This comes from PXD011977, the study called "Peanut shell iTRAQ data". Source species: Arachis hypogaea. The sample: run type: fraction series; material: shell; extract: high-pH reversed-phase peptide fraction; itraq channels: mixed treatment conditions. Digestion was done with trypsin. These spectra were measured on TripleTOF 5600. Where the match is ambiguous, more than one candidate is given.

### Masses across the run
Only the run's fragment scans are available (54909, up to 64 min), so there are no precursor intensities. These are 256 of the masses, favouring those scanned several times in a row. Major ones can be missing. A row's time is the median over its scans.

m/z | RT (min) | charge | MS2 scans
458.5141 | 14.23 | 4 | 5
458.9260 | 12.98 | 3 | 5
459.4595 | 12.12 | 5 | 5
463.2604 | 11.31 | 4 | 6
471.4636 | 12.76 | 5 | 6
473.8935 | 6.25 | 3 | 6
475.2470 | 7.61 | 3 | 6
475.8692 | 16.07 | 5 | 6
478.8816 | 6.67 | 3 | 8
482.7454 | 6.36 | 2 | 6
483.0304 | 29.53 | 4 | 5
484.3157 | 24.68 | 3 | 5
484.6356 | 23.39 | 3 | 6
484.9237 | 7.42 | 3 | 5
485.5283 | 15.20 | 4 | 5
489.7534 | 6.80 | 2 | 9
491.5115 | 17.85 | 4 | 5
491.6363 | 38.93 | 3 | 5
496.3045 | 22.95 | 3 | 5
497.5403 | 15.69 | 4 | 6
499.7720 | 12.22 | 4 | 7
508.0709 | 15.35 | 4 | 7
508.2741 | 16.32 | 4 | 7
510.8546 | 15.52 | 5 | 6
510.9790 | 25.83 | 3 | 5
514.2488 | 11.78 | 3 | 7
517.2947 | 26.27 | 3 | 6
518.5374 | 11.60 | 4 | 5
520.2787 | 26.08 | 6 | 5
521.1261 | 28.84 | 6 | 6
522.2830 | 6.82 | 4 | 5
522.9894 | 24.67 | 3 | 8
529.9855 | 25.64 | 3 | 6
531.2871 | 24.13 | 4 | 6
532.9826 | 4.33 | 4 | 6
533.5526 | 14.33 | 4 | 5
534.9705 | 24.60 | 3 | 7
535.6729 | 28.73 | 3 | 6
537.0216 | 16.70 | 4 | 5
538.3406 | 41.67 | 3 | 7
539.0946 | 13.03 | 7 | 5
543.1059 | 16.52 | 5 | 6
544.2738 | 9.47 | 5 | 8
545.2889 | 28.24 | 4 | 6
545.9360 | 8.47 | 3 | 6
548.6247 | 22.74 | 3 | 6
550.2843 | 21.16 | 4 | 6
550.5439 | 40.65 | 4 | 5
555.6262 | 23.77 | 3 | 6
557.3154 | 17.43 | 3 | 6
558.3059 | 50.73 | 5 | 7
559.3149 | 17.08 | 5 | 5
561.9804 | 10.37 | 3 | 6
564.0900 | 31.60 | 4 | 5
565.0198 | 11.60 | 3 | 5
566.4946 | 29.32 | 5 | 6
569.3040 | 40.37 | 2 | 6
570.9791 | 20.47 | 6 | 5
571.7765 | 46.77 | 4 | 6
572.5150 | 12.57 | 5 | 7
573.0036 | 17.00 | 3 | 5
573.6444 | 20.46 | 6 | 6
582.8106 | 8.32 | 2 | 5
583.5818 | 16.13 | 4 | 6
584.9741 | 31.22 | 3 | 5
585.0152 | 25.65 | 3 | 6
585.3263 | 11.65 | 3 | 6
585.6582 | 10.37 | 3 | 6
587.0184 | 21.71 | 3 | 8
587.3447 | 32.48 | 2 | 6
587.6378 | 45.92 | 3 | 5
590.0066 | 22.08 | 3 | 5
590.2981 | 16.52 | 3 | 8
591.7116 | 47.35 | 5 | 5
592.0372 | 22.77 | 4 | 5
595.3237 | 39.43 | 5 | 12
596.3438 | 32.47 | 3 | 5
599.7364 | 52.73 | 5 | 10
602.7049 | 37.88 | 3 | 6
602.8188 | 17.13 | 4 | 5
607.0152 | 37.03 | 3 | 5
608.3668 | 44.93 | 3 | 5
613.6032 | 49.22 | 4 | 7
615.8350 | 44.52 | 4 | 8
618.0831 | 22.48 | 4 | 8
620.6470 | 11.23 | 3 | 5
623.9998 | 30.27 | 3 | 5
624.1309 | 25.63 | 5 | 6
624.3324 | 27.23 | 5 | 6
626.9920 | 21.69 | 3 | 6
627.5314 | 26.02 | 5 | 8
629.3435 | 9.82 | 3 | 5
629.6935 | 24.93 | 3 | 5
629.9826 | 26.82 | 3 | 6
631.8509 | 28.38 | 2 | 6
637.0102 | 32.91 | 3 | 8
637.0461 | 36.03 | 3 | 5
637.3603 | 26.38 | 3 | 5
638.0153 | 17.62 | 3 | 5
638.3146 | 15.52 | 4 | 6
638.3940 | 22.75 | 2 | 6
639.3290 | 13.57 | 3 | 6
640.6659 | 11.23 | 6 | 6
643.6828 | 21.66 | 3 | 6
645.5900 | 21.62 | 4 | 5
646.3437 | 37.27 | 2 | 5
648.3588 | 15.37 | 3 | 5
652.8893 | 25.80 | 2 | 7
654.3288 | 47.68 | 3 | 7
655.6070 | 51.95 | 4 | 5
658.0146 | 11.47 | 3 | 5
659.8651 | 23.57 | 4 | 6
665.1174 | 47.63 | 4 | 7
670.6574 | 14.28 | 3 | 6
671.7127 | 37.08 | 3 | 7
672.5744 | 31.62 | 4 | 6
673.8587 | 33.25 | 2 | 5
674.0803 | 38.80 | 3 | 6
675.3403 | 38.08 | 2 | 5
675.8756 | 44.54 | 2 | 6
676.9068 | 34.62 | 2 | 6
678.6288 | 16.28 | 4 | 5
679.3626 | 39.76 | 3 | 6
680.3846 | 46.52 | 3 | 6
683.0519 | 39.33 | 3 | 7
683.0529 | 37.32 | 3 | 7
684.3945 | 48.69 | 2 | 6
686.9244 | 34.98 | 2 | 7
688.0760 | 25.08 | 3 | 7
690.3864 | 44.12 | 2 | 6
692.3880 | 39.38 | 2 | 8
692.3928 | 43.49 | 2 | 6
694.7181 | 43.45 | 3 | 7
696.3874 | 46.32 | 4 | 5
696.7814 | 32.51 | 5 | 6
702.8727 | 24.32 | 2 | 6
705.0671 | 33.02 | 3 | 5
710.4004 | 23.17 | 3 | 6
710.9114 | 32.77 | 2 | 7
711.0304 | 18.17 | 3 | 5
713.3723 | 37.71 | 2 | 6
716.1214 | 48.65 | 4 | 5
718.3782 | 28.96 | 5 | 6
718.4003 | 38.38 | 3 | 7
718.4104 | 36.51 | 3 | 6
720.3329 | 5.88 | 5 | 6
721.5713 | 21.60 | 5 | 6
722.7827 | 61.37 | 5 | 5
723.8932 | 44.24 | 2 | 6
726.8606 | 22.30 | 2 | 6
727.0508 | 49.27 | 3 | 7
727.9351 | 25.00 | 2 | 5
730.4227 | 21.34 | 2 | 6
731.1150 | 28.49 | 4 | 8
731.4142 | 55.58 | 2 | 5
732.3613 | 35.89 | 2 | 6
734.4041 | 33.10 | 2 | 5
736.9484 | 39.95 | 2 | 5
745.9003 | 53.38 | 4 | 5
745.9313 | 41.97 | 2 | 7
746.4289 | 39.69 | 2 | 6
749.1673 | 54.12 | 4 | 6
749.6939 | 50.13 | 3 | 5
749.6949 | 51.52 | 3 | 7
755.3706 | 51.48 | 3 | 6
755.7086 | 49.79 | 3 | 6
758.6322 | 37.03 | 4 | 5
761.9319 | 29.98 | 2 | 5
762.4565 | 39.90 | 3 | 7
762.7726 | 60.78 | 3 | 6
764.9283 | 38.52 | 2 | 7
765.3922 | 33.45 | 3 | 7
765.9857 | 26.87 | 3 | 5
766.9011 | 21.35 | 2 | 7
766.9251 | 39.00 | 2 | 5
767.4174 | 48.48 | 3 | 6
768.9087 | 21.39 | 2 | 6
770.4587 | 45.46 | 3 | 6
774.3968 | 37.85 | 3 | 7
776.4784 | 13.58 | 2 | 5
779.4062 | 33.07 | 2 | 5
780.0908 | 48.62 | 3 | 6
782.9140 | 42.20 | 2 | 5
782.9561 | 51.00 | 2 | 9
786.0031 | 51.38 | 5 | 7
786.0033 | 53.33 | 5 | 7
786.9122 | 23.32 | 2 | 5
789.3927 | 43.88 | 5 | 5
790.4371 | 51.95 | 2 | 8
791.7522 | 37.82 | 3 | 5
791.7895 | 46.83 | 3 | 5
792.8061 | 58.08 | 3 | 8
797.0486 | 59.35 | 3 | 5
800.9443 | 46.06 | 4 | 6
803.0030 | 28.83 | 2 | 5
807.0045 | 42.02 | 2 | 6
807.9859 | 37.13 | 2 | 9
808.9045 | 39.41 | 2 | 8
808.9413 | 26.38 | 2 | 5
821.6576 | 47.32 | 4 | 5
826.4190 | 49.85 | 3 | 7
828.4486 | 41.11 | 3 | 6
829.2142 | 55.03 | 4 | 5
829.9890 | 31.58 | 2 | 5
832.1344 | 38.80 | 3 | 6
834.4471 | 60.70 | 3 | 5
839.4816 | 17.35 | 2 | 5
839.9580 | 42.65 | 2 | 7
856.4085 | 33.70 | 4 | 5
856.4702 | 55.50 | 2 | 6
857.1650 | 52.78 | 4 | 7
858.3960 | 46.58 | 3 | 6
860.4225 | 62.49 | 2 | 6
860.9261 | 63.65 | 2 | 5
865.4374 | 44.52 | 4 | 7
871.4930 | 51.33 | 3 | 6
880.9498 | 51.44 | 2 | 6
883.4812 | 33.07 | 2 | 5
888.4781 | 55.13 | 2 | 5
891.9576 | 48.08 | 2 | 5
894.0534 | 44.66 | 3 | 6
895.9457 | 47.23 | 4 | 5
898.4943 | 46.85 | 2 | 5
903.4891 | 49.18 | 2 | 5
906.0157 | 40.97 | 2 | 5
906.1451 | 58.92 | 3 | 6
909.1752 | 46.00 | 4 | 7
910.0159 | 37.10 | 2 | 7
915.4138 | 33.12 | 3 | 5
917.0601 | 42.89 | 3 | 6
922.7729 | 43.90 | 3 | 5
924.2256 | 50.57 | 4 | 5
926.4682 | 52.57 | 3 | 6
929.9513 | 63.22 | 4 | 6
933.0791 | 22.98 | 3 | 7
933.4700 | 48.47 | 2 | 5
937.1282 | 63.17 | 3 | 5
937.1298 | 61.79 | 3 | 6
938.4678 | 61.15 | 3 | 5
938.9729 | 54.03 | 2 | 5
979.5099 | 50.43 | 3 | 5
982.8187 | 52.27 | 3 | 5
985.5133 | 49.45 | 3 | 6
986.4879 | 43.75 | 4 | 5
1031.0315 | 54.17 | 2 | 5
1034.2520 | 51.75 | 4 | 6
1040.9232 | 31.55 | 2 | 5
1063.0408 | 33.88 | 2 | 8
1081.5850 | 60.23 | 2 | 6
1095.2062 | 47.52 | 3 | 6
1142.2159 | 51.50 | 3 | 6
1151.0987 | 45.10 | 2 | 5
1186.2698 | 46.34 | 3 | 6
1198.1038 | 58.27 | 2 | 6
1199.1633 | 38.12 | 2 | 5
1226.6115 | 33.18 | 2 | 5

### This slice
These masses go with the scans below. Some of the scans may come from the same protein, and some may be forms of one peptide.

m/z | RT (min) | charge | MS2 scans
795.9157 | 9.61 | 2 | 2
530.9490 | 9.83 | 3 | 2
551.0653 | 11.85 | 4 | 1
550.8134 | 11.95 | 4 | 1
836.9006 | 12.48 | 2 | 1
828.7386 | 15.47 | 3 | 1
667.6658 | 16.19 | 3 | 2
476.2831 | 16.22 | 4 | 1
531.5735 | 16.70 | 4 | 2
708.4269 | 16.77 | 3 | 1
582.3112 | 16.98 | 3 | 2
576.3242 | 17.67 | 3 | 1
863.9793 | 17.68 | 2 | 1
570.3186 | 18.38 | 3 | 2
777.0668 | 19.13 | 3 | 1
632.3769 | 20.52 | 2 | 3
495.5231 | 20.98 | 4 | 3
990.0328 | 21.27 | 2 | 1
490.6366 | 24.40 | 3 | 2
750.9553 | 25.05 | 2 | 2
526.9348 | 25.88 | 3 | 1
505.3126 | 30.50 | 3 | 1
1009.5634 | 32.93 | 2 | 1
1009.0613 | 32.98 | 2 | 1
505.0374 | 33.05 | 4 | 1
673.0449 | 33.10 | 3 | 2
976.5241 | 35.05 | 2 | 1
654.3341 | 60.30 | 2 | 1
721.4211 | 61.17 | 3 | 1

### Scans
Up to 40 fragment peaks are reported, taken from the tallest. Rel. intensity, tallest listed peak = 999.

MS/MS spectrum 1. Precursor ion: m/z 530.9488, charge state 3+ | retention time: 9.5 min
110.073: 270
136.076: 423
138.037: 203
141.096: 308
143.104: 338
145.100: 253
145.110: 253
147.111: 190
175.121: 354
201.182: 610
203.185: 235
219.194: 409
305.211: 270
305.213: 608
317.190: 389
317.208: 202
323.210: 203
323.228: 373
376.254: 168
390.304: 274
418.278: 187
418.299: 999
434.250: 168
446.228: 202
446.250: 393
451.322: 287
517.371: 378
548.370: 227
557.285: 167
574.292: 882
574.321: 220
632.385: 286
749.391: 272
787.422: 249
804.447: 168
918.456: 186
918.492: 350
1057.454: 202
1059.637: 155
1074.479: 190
Top hit: [iTRAQ8plex]-IVN[Deamidated]GDNVQEAAR (confidence 98%)
From: Glucose-1-phosphate adenylyltransferase (Ahy_A07g031085, A0A445C2T1)
Assignments: 175.121: y1 | 317.190: y3 | 446.228: y4 | 574.292: y5 | 1074.479: y10 | 418.299: b1 | 517.371: b2 | 632.385: b3 | 804.447: b5 | 918.492: b6 | 1057.454: y10-NH3 | 787.422: b5-NH3 | 390.304: a1 | 305.213: intact tag

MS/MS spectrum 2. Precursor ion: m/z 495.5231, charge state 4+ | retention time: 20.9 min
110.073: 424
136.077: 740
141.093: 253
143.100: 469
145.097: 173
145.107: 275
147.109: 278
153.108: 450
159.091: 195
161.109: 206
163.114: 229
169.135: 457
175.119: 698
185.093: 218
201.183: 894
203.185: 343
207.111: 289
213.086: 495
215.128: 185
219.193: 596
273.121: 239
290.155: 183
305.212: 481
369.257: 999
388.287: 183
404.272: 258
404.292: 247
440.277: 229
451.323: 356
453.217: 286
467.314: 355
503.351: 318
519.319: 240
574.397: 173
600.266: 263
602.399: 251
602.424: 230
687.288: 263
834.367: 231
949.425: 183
Top hit: [iTRAQ8plex]-K[iTRAQ8plex]PVPDFSFYDR (confidence 99%)
From: Glucose-1-phosphate adenylyltransferase (Ahy_A07g031085, A0A445C2T1)
Assignments: 175.119: y1 | 453.217: y3 | 600.266: y4 | 834.367: y6 | 369.257: b1++ | 467.314: b3++ | 273.121: y2-NH3 | 136.077: Imm-Y | 305.212: intact tag

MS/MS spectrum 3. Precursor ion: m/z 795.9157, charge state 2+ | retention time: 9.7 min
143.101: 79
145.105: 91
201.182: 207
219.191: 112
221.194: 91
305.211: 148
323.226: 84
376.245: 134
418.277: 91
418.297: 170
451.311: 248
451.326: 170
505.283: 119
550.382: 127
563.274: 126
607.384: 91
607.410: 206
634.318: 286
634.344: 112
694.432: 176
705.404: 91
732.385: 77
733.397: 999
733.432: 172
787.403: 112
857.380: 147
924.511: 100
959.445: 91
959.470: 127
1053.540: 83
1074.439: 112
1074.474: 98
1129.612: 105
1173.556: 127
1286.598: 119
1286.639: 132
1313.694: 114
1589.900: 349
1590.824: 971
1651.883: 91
Top hit: [iTRAQ8plex]-IVN[Deamidated]GDNVQEAAR (confidence 75%)
From: Glucose-1-phosphate adenylyltransferase (Ahy_A07g031085, A0A445C2T1), if the peptide is right
Assignments: 787.403: y7 | 959.445: y9 | 1074.474: y10 | 1173.556: y11 | 418.297: b1 | 1590.824: prec | 305.211: intact tag

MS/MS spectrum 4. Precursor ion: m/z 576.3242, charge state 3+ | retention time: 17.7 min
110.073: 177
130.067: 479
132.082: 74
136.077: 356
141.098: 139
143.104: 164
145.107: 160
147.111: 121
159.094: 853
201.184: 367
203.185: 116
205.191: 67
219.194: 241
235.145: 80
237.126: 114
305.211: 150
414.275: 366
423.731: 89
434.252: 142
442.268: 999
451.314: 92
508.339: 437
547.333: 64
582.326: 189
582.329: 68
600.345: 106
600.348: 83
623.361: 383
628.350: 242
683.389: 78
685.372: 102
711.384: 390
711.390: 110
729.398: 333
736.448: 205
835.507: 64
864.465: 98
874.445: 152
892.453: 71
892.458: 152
Top hit: [iTRAQ8plex]-HWTYVIDGK[iTRAQ8plex] (confidence 99%)
From: Bet v I/Major latex protein domain-containing protein (Ahy_B08g090263, A0A444XZU4)
Assignments: 451.314: y1 | 508.339: y2 | 623.361: y3 | 736.448: y4 | 835.507: y5 | 442.268: b1 | 628.350: b2 | 729.398: b3 | 892.458: b4 | 711.390: b3-H2O | 874.445: b4-H2O | 414.275: a1 | 600.348: a2 | 864.465: a4 | 110.073: Imm-H | 136.077: Imm-Y | 159.094: Imm-W | 305.211: intact tag

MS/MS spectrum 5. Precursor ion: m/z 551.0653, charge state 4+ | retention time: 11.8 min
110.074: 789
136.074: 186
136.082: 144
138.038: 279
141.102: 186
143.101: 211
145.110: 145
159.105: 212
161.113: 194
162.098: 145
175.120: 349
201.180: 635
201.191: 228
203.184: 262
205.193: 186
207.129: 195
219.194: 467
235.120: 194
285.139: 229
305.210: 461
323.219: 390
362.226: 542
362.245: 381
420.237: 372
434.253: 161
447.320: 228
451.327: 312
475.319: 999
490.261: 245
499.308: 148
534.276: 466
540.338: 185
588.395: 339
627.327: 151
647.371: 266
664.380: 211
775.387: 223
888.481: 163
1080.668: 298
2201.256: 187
Top hit: [iTRAQ8plex]-DNLK[iTRAQ8plex]PHLFHEVSR isolated at M+1 (confidence 99%)
From: Beta-ureidopropionase (Ahy_A03g011825, A0A445DRU5)
Assignments: 175.120: y1 | 490.261: y4 | 627.327: y5 | 420.237: b1 | 534.276: b2 | 647.371: b3 | 540.338: b4++ | 110.074: Imm-H

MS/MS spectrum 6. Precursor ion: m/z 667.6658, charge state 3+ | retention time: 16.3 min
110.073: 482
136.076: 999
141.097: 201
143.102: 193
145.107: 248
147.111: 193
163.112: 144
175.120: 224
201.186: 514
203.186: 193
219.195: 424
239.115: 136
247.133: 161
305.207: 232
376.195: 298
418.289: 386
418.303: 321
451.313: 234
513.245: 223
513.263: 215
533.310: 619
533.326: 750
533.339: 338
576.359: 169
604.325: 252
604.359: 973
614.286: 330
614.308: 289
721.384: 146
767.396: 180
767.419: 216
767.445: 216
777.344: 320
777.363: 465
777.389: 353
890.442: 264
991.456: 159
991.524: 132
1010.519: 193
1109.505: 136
Top hit: [iTRAQ8plex]-IDAYQDTLYTHSNR (confidence 99%)
From: Pectinesterase (Ahy_A05g025042, A0A445D7V0)
Assignments: 175.120: y1 | 376.195: y3 | 513.245: y4 | 614.308: y5 | 777.363: y6 | 890.442: y7 | 418.303: b1 | 533.326: b2 | 604.359: b3 | 767.419: b4 | 1010.519: b6 | 576.359: a3 | 239.115: int(TH) | 110.073: Imm-H | 136.076: Imm-Y

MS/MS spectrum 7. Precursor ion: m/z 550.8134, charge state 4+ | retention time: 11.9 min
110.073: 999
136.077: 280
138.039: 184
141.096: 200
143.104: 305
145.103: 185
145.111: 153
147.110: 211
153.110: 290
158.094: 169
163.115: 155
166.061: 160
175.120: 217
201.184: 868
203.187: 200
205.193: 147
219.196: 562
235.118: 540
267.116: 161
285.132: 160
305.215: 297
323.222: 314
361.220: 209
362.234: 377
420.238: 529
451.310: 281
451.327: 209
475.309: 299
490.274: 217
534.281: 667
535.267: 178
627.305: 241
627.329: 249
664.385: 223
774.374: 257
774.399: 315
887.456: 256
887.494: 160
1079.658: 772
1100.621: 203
Top hit: [iTRAQ8plex]-DNLK[iTRAQ8plex]PHLFHEVSR (confidence 99%)
From: Beta-ureidopropionase (Ahy_A03g011825, A0A445DRU5)
Assignments: 175.120: y1 | 361.220: y3 | 627.329: y5 | 774.399: y6 | 887.456: y7 | 420.238: b1 | 534.281: b2 | 1079.658: b4 | 158.094: y1-NH3 | 1100.621: prec++ | 110.073: Imm-H | 305.215: intact tag

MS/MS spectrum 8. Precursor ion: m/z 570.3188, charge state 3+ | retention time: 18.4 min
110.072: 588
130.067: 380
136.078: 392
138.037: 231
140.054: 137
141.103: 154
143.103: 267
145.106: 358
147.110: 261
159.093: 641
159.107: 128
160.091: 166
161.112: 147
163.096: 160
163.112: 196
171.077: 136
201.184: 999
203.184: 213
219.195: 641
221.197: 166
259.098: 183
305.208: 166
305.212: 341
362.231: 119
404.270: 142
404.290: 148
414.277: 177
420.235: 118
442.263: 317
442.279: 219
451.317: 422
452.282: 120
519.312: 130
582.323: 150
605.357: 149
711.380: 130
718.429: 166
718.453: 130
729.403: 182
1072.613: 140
Compared with scan 4, this peptide measures about 18.02 Da lighter. Shared peaks include scan 4's b1, b3 and y1. Moved by the same mass: scan 4's y3 to 605.357, y4 to 718.429.
Top hit: [iTRAQ8plex]-HWTYVID[Dehydrated]GK[iTRAQ8plex] (confidence 90%)
From: Bet v I/Major latex protein domain-containing protein (Ahy_B08g090263, A0A444XZU4)
Assignments: 451.317: y1 | 605.357: y3 | 718.429: y4 | 442.279: b1 | 729.403: b3 | 711.380: b3-H2O | 414.277: a1 | 110.072: Imm-H | 136.078: Imm-Y | 159.093: Imm-W | 305.212: intact tag

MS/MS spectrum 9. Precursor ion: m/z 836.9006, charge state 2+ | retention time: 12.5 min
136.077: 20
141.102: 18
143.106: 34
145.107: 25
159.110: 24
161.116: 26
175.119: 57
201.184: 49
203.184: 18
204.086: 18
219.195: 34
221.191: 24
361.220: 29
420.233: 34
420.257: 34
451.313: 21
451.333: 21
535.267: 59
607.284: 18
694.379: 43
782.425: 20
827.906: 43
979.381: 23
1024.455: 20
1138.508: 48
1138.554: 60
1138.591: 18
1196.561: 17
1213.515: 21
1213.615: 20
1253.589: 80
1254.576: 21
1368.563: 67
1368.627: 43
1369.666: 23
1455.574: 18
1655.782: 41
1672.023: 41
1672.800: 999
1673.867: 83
Top hit: [iTRAQ8plex]-DDNSNEFSVSVR (confidence 99%)
From: J domain-containing protein (Ahy_B03g065578, A0A445A1Y9)
Assignments: 175.119: y1 | 361.220: y3 | 694.379: y6 | 1138.554: y10 | 1253.589: y11 | 420.233: b1 | 535.267: b2 | 1213.515: b8 | 827.906: prec-H2O++ | 1672.800: prec

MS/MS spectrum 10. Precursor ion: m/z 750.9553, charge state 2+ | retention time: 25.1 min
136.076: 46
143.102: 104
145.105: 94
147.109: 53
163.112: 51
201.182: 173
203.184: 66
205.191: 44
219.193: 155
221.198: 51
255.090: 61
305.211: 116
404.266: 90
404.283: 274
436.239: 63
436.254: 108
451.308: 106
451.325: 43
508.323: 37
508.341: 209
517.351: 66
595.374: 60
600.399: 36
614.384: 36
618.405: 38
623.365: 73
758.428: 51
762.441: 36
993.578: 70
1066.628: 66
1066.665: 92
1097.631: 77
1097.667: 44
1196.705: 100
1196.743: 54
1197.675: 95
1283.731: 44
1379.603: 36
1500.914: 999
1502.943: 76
Top hit: [iTRAQ8plex]-VITFIN[Deamidated]GK[iTRAQ8plex] (confidence 99%)
From: Nucleoside phosphorylase domain-containing protein (Ahy_A08g038018, A0A445BSI7)
Assignments: 451.325: y1 | 508.341: y2 | 623.365: y3 | 1097.667: y7 | 404.283: b1 | 618.405: b3 | 993.578: b6 | 600.399: b3-H2O | 305.211: intact tag

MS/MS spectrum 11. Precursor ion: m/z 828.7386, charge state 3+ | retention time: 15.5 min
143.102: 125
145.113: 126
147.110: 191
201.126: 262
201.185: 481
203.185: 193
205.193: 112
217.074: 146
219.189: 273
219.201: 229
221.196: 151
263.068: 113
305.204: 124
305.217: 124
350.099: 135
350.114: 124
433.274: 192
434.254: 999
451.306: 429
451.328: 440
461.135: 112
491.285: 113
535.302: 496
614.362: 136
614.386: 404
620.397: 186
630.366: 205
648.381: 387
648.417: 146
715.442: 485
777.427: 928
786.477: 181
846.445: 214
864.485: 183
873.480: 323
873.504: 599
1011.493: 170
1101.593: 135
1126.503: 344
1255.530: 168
Top hit: [iTRAQ8plex]-ETIESM[Oxidation]DEQN[Deamidated]LSATYK[iTRAQ8plex] (confidence 75%); [iTRAQ8plex]-ETIESM[Oxidation]DEQNLSATYK[iTRAQ8plex] isolated at M+1 (confidence 15%); [iTRAQ8plex]-ETIESM[Oxidation]DEQ[Deamidated]NLSATYK[iTRAQ8plex] (confidence 5%)
From: a variant or close relative of Bet v I/Major latex protein domain-containing protein (Ahy_B08g090263, A0A444XZU4)
Assignments under the best match: 614.386: y2 | 715.442: y3 | 786.477: y4 | 873.504: y5 | 1101.593: y7 | 434.254: b1 | 535.302: b2 | 648.381: b3 | 777.427: b4 | 1011.493: b6 | 1126.503: b7 | 630.366: b3-H2O | 846.445: b5-H2O | 620.397: a3 | 263.068: int(M[Oxidation]D) | 350.099: int(SM[Oxidation]D)

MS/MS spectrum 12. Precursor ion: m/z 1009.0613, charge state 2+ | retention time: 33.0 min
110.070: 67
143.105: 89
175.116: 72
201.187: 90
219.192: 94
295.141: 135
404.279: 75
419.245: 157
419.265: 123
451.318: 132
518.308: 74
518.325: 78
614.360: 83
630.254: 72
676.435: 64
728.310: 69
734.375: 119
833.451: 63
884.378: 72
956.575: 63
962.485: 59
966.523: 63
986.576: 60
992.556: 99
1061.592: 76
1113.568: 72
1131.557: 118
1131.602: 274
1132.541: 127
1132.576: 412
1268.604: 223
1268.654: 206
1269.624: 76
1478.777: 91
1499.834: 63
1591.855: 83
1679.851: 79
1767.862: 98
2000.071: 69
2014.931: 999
Top hit: [iTRAQ8plex]-NVSEVEVSALFSK[iTRAQ8plex] (confidence 90%)
From: RRM domain-containing protein (Ahy_A06g026968, A0A445CM77)
Assignments: 451.318: y1 | 956.575: y6 | 1499.834: y11 | 518.325: b2 | 1061.592: b7 | 1131.602: b8-NH3

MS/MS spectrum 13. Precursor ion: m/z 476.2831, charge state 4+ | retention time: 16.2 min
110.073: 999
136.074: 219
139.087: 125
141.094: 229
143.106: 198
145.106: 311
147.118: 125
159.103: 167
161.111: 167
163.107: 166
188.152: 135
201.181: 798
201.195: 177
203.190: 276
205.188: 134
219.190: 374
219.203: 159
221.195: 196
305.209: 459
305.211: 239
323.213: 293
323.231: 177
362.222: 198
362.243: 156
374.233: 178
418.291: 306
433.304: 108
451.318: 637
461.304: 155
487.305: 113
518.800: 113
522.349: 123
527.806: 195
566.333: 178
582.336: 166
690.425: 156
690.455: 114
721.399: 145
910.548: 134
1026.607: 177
Top hit: [iTRAQ8plex]-LSSEIGIHAPAAK[iTRAQ8plex] (confidence 90%)
From: a variant or close relative of Bet v I/Major latex protein domain-containing protein (Ahy_B08g090263, A0A444XZU4)
Assignments: 451.318: y1 | 522.349: y2 | 690.455: y4 | 418.291: b1 | 721.399: b4 | 433.304: y1-H2O | 110.073: Imm-H | 305.211: intact tag

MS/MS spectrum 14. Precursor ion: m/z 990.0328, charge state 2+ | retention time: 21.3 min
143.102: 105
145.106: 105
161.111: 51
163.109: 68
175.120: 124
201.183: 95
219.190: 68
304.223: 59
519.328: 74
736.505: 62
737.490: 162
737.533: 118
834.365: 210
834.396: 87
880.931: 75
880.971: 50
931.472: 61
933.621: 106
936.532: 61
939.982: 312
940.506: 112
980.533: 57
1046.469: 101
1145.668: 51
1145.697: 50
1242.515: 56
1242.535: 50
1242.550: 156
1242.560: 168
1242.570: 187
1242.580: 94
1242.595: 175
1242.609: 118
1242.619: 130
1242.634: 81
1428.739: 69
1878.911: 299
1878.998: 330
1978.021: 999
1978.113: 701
Top hit: [iTRAQ8plex]-K[iTRAQ8plex]PVPDFSFYDR (confidence 90%)
From: Glucose-1-phosphate adenylyltransferase (Ahy_A07g031085, A0A445C2T1)
Assignments: 175.120: y1 | 834.365: y6 | 1046.469: y8 | 1242.580: y10 | 933.621: b3 | 1145.697: b5

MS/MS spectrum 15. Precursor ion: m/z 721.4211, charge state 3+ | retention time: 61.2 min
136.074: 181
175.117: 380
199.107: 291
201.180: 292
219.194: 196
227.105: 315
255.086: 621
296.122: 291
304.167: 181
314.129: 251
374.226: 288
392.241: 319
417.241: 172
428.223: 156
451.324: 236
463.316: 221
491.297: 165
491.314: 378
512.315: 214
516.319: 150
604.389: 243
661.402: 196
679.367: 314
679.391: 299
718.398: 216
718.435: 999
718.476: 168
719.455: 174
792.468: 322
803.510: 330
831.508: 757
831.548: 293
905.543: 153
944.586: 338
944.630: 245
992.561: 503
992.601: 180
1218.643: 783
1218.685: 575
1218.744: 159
Top hit: [iTRAQ8plex]-SVLGGLLPESLLYVLER (confidence 99%)
From: J domain-containing protein (Ahy_B03g065578, A0A445A1Y9)
Assignments: 175.117: y1 | 304.167: y2 | 417.241: y3 | 516.319: y4 | 679.367: y5 | 792.468: y6 | 905.543: y7 | 992.561: y8 | 1218.685: y10 | 392.241: b1 | 491.314: b2 | 604.389: b3 | 661.402: b4 | 718.435: b5 | 831.508: b6 | 944.586: b7 | 463.316: a2 | 136.074: Imm-Y

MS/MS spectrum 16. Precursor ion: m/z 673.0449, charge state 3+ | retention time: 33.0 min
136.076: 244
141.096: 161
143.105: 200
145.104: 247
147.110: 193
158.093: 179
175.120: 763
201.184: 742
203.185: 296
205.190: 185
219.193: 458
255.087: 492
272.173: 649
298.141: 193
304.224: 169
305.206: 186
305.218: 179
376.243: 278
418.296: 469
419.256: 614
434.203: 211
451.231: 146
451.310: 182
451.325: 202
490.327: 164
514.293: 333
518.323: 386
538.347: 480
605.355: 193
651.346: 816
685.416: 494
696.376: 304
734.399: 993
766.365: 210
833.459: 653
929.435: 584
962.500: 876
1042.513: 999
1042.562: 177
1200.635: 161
Top hit: [iTRAQ8plex]-NVSEVEVSALFSK[iTRAQ8plex] (confidence 99%)
From: RRM domain-containing protein (Ahy_A06g026968, A0A445CM77)
Assignments: 451.325: y1 | 538.347: y2 | 685.416: y3 | 419.256: b1 | 518.323: b2 | 605.355: b3 | 734.399: b4 | 833.459: b5 | 962.500: b6 | 490.327: a2

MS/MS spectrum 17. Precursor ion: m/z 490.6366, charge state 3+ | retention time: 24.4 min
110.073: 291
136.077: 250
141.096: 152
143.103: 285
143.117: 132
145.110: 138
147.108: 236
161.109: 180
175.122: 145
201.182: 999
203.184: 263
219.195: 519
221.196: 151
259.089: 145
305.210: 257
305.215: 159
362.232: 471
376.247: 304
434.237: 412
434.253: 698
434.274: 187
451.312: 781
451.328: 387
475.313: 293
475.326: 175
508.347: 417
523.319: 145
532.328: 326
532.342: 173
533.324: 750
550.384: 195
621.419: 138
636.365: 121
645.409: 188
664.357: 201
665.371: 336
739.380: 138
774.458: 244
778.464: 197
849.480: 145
Top hit: not identified

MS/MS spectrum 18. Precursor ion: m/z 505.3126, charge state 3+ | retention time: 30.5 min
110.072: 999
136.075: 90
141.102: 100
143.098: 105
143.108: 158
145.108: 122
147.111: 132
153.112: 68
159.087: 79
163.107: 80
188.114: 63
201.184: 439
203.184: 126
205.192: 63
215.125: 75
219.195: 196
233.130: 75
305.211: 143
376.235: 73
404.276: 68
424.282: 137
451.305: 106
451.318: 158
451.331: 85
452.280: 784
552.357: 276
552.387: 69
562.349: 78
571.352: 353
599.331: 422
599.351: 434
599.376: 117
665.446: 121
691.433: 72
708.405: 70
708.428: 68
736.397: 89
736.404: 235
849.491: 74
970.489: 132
Top hit: [iTRAQ8plex]-FFHLLTK[iTRAQ8plex] (confidence 99%)
From: a variant or close relative of Bet v I/Major latex protein domain-containing protein (Ahy_B08g090263, A0A444XZU4)
Assignments: 451.318: y1 | 552.357: y2 | 665.446: y3 | 452.280: b1 | 599.351: b2 | 736.404: b3 | 849.491: b4 | 424.282: a1 | 571.352: a2 | 708.405: a3 | 110.072: Imm-H | 305.211: intact tag

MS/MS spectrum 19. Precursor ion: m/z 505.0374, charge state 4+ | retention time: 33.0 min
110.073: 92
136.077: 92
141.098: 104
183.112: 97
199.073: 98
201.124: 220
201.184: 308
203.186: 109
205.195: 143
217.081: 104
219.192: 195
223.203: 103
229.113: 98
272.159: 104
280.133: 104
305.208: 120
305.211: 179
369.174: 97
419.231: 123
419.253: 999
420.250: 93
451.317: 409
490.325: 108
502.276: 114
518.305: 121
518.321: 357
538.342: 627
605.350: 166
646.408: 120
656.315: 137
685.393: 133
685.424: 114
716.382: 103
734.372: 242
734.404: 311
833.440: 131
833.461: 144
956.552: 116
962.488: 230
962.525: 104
Same neutral mass as scan 16, in a different charge state and at about the same time. The peaks in common include that scan's b1, b2, b3, b4, b5, y1, y2 and y3.
Top hit: [iTRAQ8plex]-NVSEVEVSALFSK[iTRAQ8plex] (confidence 99%)
From: RRM domain-containing protein (Ahy_A06g026968, A0A445CM77)
Assignments: 451.317: y1 | 538.342: y2 | 685.424: y3 | 956.552: y6 | 419.253: b1 | 518.321: b2 | 605.350: b3 | 734.404: b4 | 833.461: b5 | 962.525: b6 | 716.382: b4-H2O | 490.325: a2 | 217.081: int(SE) | 272.159: int(SAL) | 305.211: intact tag

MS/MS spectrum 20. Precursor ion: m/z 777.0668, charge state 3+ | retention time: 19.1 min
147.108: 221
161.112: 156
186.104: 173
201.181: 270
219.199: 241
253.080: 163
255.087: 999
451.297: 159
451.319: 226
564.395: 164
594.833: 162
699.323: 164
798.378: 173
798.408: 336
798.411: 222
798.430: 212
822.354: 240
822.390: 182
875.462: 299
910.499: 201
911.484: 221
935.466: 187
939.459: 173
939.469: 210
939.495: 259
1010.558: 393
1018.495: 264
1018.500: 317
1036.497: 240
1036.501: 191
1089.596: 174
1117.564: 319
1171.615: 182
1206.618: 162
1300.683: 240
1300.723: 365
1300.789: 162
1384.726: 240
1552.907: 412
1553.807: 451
Top hit: [iTRAQ8plex]-ESDADITVAALPM[Oxidation]DEK[iTRAQ8plex] (confidence 90%)
From: Glucose-1-phosphate adenylyltransferase (Ahy_A07g031085, A0A445C2T1)
Assignments: 451.319: y1 | 939.469: y5 | 822.390: b5 | 935.466: b6 | 1036.501: b7 | 1206.618: b9 | 1018.500: b7-H2O | 1117.564: b8-H2O

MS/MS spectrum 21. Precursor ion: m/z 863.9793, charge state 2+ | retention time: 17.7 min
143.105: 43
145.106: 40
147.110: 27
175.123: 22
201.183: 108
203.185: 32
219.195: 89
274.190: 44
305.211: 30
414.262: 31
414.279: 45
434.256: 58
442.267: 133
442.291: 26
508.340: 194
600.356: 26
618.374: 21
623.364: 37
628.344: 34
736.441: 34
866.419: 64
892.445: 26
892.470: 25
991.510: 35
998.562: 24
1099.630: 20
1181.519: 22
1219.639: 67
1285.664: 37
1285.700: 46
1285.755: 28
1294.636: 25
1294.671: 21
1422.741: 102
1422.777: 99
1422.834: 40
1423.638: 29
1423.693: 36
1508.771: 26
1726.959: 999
Same neutral mass as scan 4, in a different charge state and at about the same time. Shared peaks include that scan's b1, b2, b4, y2, y3 and y4.
Top hit: [iTRAQ8plex]-HWTYVIDGK[iTRAQ8plex] (confidence 99%)
From: Bet v I/Major latex protein domain-containing protein (Ahy_B08g090263, A0A444XZU4)
Assignments: 508.340: y2 | 623.364: y3 | 736.441: y4 | 1099.630: y7 | 1285.700: y8 | 442.267: b1 | 628.344: b2 | 892.470: b4 | 1219.639: b7 | 414.279: a1 | 600.356: a2 | 1726.959: prec | 305.211: intact tag

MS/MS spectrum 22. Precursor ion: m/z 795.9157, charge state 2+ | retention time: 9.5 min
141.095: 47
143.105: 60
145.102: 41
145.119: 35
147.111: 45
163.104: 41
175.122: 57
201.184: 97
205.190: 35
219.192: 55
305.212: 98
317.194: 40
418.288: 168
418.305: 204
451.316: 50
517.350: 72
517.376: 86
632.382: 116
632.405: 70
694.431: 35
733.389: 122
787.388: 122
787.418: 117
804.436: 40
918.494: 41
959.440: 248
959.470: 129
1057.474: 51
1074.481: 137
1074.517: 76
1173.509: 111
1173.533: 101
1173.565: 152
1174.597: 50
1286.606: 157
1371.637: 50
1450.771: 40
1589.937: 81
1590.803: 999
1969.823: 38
The same neutral mass as scan 1, at another charge and at about the same time. The peaks in common include scan 1's b1, b3, b5, b6, y3 and y10.
Top hit: [iTRAQ8plex]-IVN[Deamidated]GDNVQEAAR (confidence 99%)
From: Glucose-1-phosphate adenylyltransferase (Ahy_A07g031085, A0A445C2T1)
Assignments: 317.194: y3 | 787.418: y7 | 959.440: y9 | 1074.481: y10 | 1173.565: y11 | 418.305: b1 | 632.382: b3 | 804.436: b5 | 918.494: b6 | 1057.474: y10-NH3 | 305.212: intact tag

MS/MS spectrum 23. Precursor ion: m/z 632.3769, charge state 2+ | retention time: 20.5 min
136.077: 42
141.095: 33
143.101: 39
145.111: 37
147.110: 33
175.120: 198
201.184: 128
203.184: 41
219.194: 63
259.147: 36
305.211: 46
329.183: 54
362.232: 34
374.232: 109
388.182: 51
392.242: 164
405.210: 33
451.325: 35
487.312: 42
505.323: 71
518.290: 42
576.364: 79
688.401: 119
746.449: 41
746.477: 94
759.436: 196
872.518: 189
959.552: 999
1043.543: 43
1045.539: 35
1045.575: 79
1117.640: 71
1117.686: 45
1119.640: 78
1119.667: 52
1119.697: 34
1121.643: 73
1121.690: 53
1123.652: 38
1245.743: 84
Top hit: [iTRAQ8plex]-SIAGIITER (confidence 99%)
From: CBS domain-containing protein (Ahy_B07g087366, A0A444YBV0)
Assignments: 175.120: y1 | 405.210: y3 | 518.290: y4 | 688.401: y6 | 759.436: y7 | 872.518: y8 | 392.242: b1 | 505.323: b2 | 576.364: b3 | 746.477: b5 | 388.182: y3-NH3 | 487.312: b2-H2O | 305.211: intact tag

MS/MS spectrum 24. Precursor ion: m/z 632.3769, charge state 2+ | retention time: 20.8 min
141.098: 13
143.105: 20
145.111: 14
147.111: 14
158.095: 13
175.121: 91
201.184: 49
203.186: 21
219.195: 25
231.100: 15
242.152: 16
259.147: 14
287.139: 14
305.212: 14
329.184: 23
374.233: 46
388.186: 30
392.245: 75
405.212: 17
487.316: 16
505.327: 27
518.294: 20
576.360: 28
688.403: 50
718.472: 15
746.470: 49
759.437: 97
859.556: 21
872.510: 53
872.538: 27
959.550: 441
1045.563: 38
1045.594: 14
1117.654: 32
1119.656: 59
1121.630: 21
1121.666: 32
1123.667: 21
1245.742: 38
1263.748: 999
Same precursor as scan 23 and at about the same time. Shared peaks include scan 23's b3, b5, y1, y3, y4, y6, y7 and y8.
Top hit: [iTRAQ8plex]-SIAGIITER (confidence 99%)
From: CBS domain-containing protein (Ahy_B07g087366, A0A444YBV0)
Assignments: 175.121: y1 | 405.212: y3 | 518.294: y4 | 688.403: y6 | 759.437: y7 | 872.510: y8 | 392.245: b1 | 505.327: b2 | 576.360: b3 | 746.470: b5 | 859.556: b6 | 158.095: y1-NH3 | 287.139: y2-NH3 | 388.186: y3-NH3 | 487.316: b2-H2O | 718.472: a5 | 242.152: int(IAG) | 305.212: intact tag

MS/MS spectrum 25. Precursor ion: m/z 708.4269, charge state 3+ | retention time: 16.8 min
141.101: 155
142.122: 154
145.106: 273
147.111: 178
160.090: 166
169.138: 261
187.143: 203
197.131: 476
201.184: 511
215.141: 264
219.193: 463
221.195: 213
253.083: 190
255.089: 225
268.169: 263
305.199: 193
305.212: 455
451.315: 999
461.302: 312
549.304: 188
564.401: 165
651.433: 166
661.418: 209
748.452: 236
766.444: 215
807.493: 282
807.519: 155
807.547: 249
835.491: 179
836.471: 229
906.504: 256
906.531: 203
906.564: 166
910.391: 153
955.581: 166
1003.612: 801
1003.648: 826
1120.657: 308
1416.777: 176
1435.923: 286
Top hit: ITASSDLK[iTRAQ8plex]PVVGSIK[iTRAQ8plex] (confidence 99%)
From: Pectinesterase (Ahy_A05g025042, A0A445D7V0)
Assignments: 451.315: y1 | 564.401: y2 | 651.433: y3 | 807.519: y5 | 1003.648: y7 | 1435.923: y8 | 215.141: b2 | 1120.657: b8 | 197.131: b2-H2O | 268.169: b3-H2O | 187.143: a2 | 661.418: int(DLK[iTRAQ8plex]) | 748.452: int(SDLK[iTRAQ8plex]) | 305.212: intact tag

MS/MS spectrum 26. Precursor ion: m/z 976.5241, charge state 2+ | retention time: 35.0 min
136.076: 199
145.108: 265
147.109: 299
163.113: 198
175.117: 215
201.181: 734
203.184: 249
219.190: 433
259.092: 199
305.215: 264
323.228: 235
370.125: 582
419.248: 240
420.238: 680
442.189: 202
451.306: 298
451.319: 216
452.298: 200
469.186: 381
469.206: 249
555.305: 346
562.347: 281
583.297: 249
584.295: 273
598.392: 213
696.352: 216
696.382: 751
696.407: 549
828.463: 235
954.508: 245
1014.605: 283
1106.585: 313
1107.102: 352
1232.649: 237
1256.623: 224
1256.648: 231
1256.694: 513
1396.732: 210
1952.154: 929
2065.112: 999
Top hit: [iTRAQ8plex]-DYIPISMTEFK[iTRAQ8plex] (confidence 99%)
From: Serine aminopeptidase S33 domain-containing protein (Ahy_B06g081144, A0A444YK88)
Assignments: 451.319: y1 | 598.392: y2 | 828.463: y4 | 1256.694: y8 | 420.238: b1 | 583.297: b2 | 696.382: b3 | 1106.585: b7-H2O | 555.305: a2 | 136.076: Imm-Y

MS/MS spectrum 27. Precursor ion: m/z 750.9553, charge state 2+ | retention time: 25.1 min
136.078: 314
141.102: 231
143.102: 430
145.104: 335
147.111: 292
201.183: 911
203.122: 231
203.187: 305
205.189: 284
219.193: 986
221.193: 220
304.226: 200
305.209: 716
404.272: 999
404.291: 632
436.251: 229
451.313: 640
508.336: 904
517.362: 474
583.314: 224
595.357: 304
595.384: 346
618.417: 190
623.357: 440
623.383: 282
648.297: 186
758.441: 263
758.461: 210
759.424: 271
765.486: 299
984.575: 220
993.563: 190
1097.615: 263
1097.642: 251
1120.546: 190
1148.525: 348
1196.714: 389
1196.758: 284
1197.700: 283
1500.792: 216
Same precursor as scan 10 and at about the same time. Shared peaks include scan 10's b3, y1, y2 and y3.
Top hit: [iTRAQ8plex]-VITFIN[Deamidated]GK[iTRAQ8plex] (confidence 99%)
From: Nucleoside phosphorylase domain-containing protein (Ahy_A08g038018, A0A445BSI7)
Assignments: 451.313: y1 | 508.336: y2 | 623.357: y3 | 984.575: y6 | 1097.642: y7 | 404.272: b1 | 517.362: b2 | 618.417: b3 | 765.486: b4 | 305.209: intact tag

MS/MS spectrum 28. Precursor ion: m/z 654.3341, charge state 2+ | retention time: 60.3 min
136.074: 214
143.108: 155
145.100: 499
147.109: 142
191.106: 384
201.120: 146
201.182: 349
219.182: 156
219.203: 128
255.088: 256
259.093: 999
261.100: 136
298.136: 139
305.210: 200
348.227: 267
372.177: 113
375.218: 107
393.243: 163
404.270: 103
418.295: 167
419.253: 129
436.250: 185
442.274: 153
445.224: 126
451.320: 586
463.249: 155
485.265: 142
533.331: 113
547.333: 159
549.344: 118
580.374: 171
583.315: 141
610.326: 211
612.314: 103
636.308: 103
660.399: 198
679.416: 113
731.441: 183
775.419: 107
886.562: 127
Top hit: no reliable match

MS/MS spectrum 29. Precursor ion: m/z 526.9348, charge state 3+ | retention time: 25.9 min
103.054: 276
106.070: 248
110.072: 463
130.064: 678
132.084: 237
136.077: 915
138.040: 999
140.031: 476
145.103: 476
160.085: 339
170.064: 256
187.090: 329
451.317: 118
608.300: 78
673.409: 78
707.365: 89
Top hit: not identified

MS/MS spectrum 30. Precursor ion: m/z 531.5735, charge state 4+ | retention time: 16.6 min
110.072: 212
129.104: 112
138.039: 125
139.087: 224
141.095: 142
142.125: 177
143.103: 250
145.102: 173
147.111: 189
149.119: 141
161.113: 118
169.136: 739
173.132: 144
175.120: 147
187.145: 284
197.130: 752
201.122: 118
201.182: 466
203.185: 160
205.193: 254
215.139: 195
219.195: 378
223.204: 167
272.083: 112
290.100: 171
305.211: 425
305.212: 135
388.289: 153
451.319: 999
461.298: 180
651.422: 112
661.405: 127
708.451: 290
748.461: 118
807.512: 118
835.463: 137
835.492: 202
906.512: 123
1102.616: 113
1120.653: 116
The same neutral mass as scan 25, in a different charge state and at about the same time. Recurring here: that scan's b2, b8, y1, y3 and y5.
Top hit: ITASSDLK[iTRAQ8plex]PVVGSIK[iTRAQ8plex] (confidence 90%)
From: Pectinesterase (Ahy_A05g025042, A0A445D7V0)
Assignments: 451.319: y1 | 651.422: y3 | 708.451: y4 | 807.512: y5 | 215.139: b2 | 1120.653: b8 | 197.130: b2-H2O | 187.145: a2 | 305.211: intact tag

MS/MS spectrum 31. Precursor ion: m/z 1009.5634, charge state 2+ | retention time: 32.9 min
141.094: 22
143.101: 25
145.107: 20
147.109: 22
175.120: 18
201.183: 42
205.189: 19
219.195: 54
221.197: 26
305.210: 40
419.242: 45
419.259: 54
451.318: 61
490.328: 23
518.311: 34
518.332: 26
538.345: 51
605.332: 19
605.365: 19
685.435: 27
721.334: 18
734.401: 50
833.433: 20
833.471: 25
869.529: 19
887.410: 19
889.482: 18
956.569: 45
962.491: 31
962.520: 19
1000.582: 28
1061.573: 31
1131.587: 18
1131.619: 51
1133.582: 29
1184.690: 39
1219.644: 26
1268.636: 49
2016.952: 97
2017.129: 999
Top hit: [iTRAQ8plex]-NVSEVEVSALFSK[iTRAQ8plex] isolated at M+1 (confidence 99%)
From: RRM domain-containing protein (Ahy_A06g026968, A0A445CM77)
Assignments: 451.318: y1 | 538.345: y2 | 869.529: y5 | 956.569: y6 | 1184.690: y8 | 419.259: b1 | 518.332: b2 | 605.365: b3 | 734.401: b4 | 833.471: b5 | 962.520: b6 | 1061.573: b7 | 1219.644: b9 | 1131.587: b8-NH3 | 490.328: a2

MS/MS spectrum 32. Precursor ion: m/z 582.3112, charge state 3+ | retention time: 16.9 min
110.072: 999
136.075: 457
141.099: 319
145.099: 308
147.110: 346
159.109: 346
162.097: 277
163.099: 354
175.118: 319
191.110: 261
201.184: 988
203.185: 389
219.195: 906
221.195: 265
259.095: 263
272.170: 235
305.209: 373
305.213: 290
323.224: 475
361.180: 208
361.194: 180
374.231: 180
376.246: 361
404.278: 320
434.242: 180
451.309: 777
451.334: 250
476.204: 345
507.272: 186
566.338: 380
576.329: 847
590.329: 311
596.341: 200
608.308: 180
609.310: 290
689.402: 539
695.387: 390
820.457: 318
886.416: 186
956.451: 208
Top hit: [iTRAQ8plex]-VGDIMTEEN[Deamidated]K[iTRAQ8plex] (confidence 99%)
From: CBS domain-containing protein (Ahy_B07g087366, A0A444YBV0)
Assignments: 566.338: y2 | 695.387: y3 | 404.278: b1 | 576.329: b3 | 689.402: b4 | 820.457: b5 | 305.209: intact tag

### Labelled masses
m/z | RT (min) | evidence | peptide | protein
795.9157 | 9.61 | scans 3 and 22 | [iTRAQ8plex]-IVN[Deamidated]GDNVQEAAR | Glucose-1-phosphate adenylyltransferase (A0A445C2T1)
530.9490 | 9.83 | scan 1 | [iTRAQ8plex]-IVN[Deamidated]GDNVQEAAR | Glucose-1-phosphate adenylyltransferase (A0A445C2T1)
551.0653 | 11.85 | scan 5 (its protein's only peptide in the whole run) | [iTRAQ8plex]-DNLK[iTRAQ8plex]PHLFHEVSR isolated at M+1 | Beta-ureidopropionase (A0A445DRU5) (rests on one peptide)
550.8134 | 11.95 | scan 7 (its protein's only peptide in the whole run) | [iTRAQ8plex]-DNLK[iTRAQ8plex]PHLFHEVSR | Beta-ureidopropionase (A0A445DRU5) (rests on one peptide)
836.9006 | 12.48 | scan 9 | [iTRAQ8plex]-DDNSNEFSVSVR | J domain-containing protein (A0A445A1Y9)
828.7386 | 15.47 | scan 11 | [iTRAQ8plex]-ETIESM[Oxidation]DEQN[Deamidated]LSATYK[iTRAQ8plex] (modification uncertain) | a variant or close relative of Bet v I/Major latex protein domain-containing protein (A0A444XZU4)
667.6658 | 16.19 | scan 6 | [iTRAQ8plex]-IDAYQDTLYTHSNR | Pectinesterase (A0A445D7V0)
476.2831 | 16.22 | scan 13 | [iTRAQ8plex]-LSSEIGIHAPAAK[iTRAQ8plex] | a variant or close relative of Bet v I/Major latex protein domain-containing protein (A0A444XZU4)
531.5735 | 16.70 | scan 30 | ITASSDLK[iTRAQ8plex]PVVGSIK[iTRAQ8plex] | Pectinesterase (A0A445D7V0)
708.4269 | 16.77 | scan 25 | ITASSDLK[iTRAQ8plex]PVVGSIK[iTRAQ8plex] | Pectinesterase (A0A445D7V0)
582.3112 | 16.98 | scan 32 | [iTRAQ8plex]-VGDIMTEEN[Deamidated]K[iTRAQ8plex] | CBS domain-containing protein (A0A444YBV0)
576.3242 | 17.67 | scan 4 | [iTRAQ8plex]-HWTYVIDGK[iTRAQ8plex] | Bet v I/Major latex protein domain-containing protein (A0A444XZU4)
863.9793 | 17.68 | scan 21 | [iTRAQ8plex]-HWTYVIDGK[iTRAQ8plex] | Bet v I/Major latex protein domain-containing protein (A0A444XZU4)
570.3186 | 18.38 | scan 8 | [iTRAQ8plex]-HWTYVID[Dehydrated]GK[iTRAQ8plex] | Bet v I/Major latex protein domain-containing protein (A0A444XZU4)
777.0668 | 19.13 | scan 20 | [iTRAQ8plex]-ESDADITVAALPM[Oxidation]DEK[iTRAQ8plex] | Glucose-1-phosphate adenylyltransferase (A0A445C2T1)
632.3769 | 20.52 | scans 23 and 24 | [iTRAQ8plex]-SIAGIITER | CBS domain-containing protein (A0A444YBV0)
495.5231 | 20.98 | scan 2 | [iTRAQ8plex]-K[iTRAQ8plex]PVPDFSFYDR | Glucose-1-phosphate adenylyltransferase (A0A445C2T1)
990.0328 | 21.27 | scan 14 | [iTRAQ8plex]-K[iTRAQ8plex]PVPDFSFYDR | Glucose-1-phosphate adenylyltransferase (A0A445C2T1)
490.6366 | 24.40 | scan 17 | unassigned | -
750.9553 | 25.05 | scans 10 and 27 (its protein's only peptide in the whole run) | [iTRAQ8plex]-VITFIN[Deamidated]GK[iTRAQ8plex] | Nucleoside phosphorylase domain-containing protein (A0A445BSI7) (rests on one peptide)
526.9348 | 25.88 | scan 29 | unassigned | -
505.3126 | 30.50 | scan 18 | [iTRAQ8plex]-FFHLLTK[iTRAQ8plex] | a variant or close relative of Bet v I/Major latex protein domain-containing protein (A0A444XZU4)
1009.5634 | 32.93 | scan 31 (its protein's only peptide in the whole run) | [iTRAQ8plex]-NVSEVEVSALFSK[iTRAQ8plex] isolated at M+1 | RRM domain-containing protein (A0A445CM77) (rests on one peptide)
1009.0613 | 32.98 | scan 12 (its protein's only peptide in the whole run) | [iTRAQ8plex]-NVSEVEVSALFSK[iTRAQ8plex] | RRM domain-containing protein (A0A445CM77) (rests on one peptide)
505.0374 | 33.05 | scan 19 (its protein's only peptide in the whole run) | [iTRAQ8plex]-NVSEVEVSALFSK[iTRAQ8plex] | RRM domain-containing protein (A0A445CM77) (rests on one peptide)
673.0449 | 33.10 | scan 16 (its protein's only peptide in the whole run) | [iTRAQ8plex]-NVSEVEVSALFSK[iTRAQ8plex] | RRM domain-containing protein (A0A445CM77) (rests on one peptide)
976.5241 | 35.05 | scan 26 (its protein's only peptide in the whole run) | [iTRAQ8plex]-DYIPISMTEFK[iTRAQ8plex] | Serine aminopeptidase S33 domain-containing protein (A0A444YK88) (rests on one peptide)
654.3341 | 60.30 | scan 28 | unassigned | -
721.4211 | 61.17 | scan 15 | [iTRAQ8plex]-SVLGGLLPESLLYVLER | J domain-containing protein (A0A445A1Y9)

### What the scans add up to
- Scans 1, 2, 14, 20 and 22: 3 peptides of Glucose-1-phosphate adenylyltransferase (Ahy_A07g031085, A0A445C2T1). These scans cover residues 231-246, 367-377 and 484-495 of its 521 residues. Scan 3 may belong here too.
- Scans 4, 8, 11, 13, 18 and 21: 4 peptides of Bet v I/Major latex protein domain-containing protein (Ahy_B08g090263, A0A444XZU4) or of its close relatives.
- Scans 6, 25 and 30: 2 peptides of Pectinesterase (Ahy_A05g025042, A0A445D7V0). These scans cover residues 363-376 and 438-452 of its 553 residues.
- Scans 9 and 15: 2 peptides of J domain-containing protein (Ahy_B03g065578, A0A445A1Y9). These scans cover residues 84-95 and 1376-1392 of its 2610 residues.
- Scans 23, 24 and 32: 2 peptides of CBS domain-containing protein (Ahy_B07g087366, A0A444YBV0). These scans cover residues 105-113 and 131-140 of its 206 residues.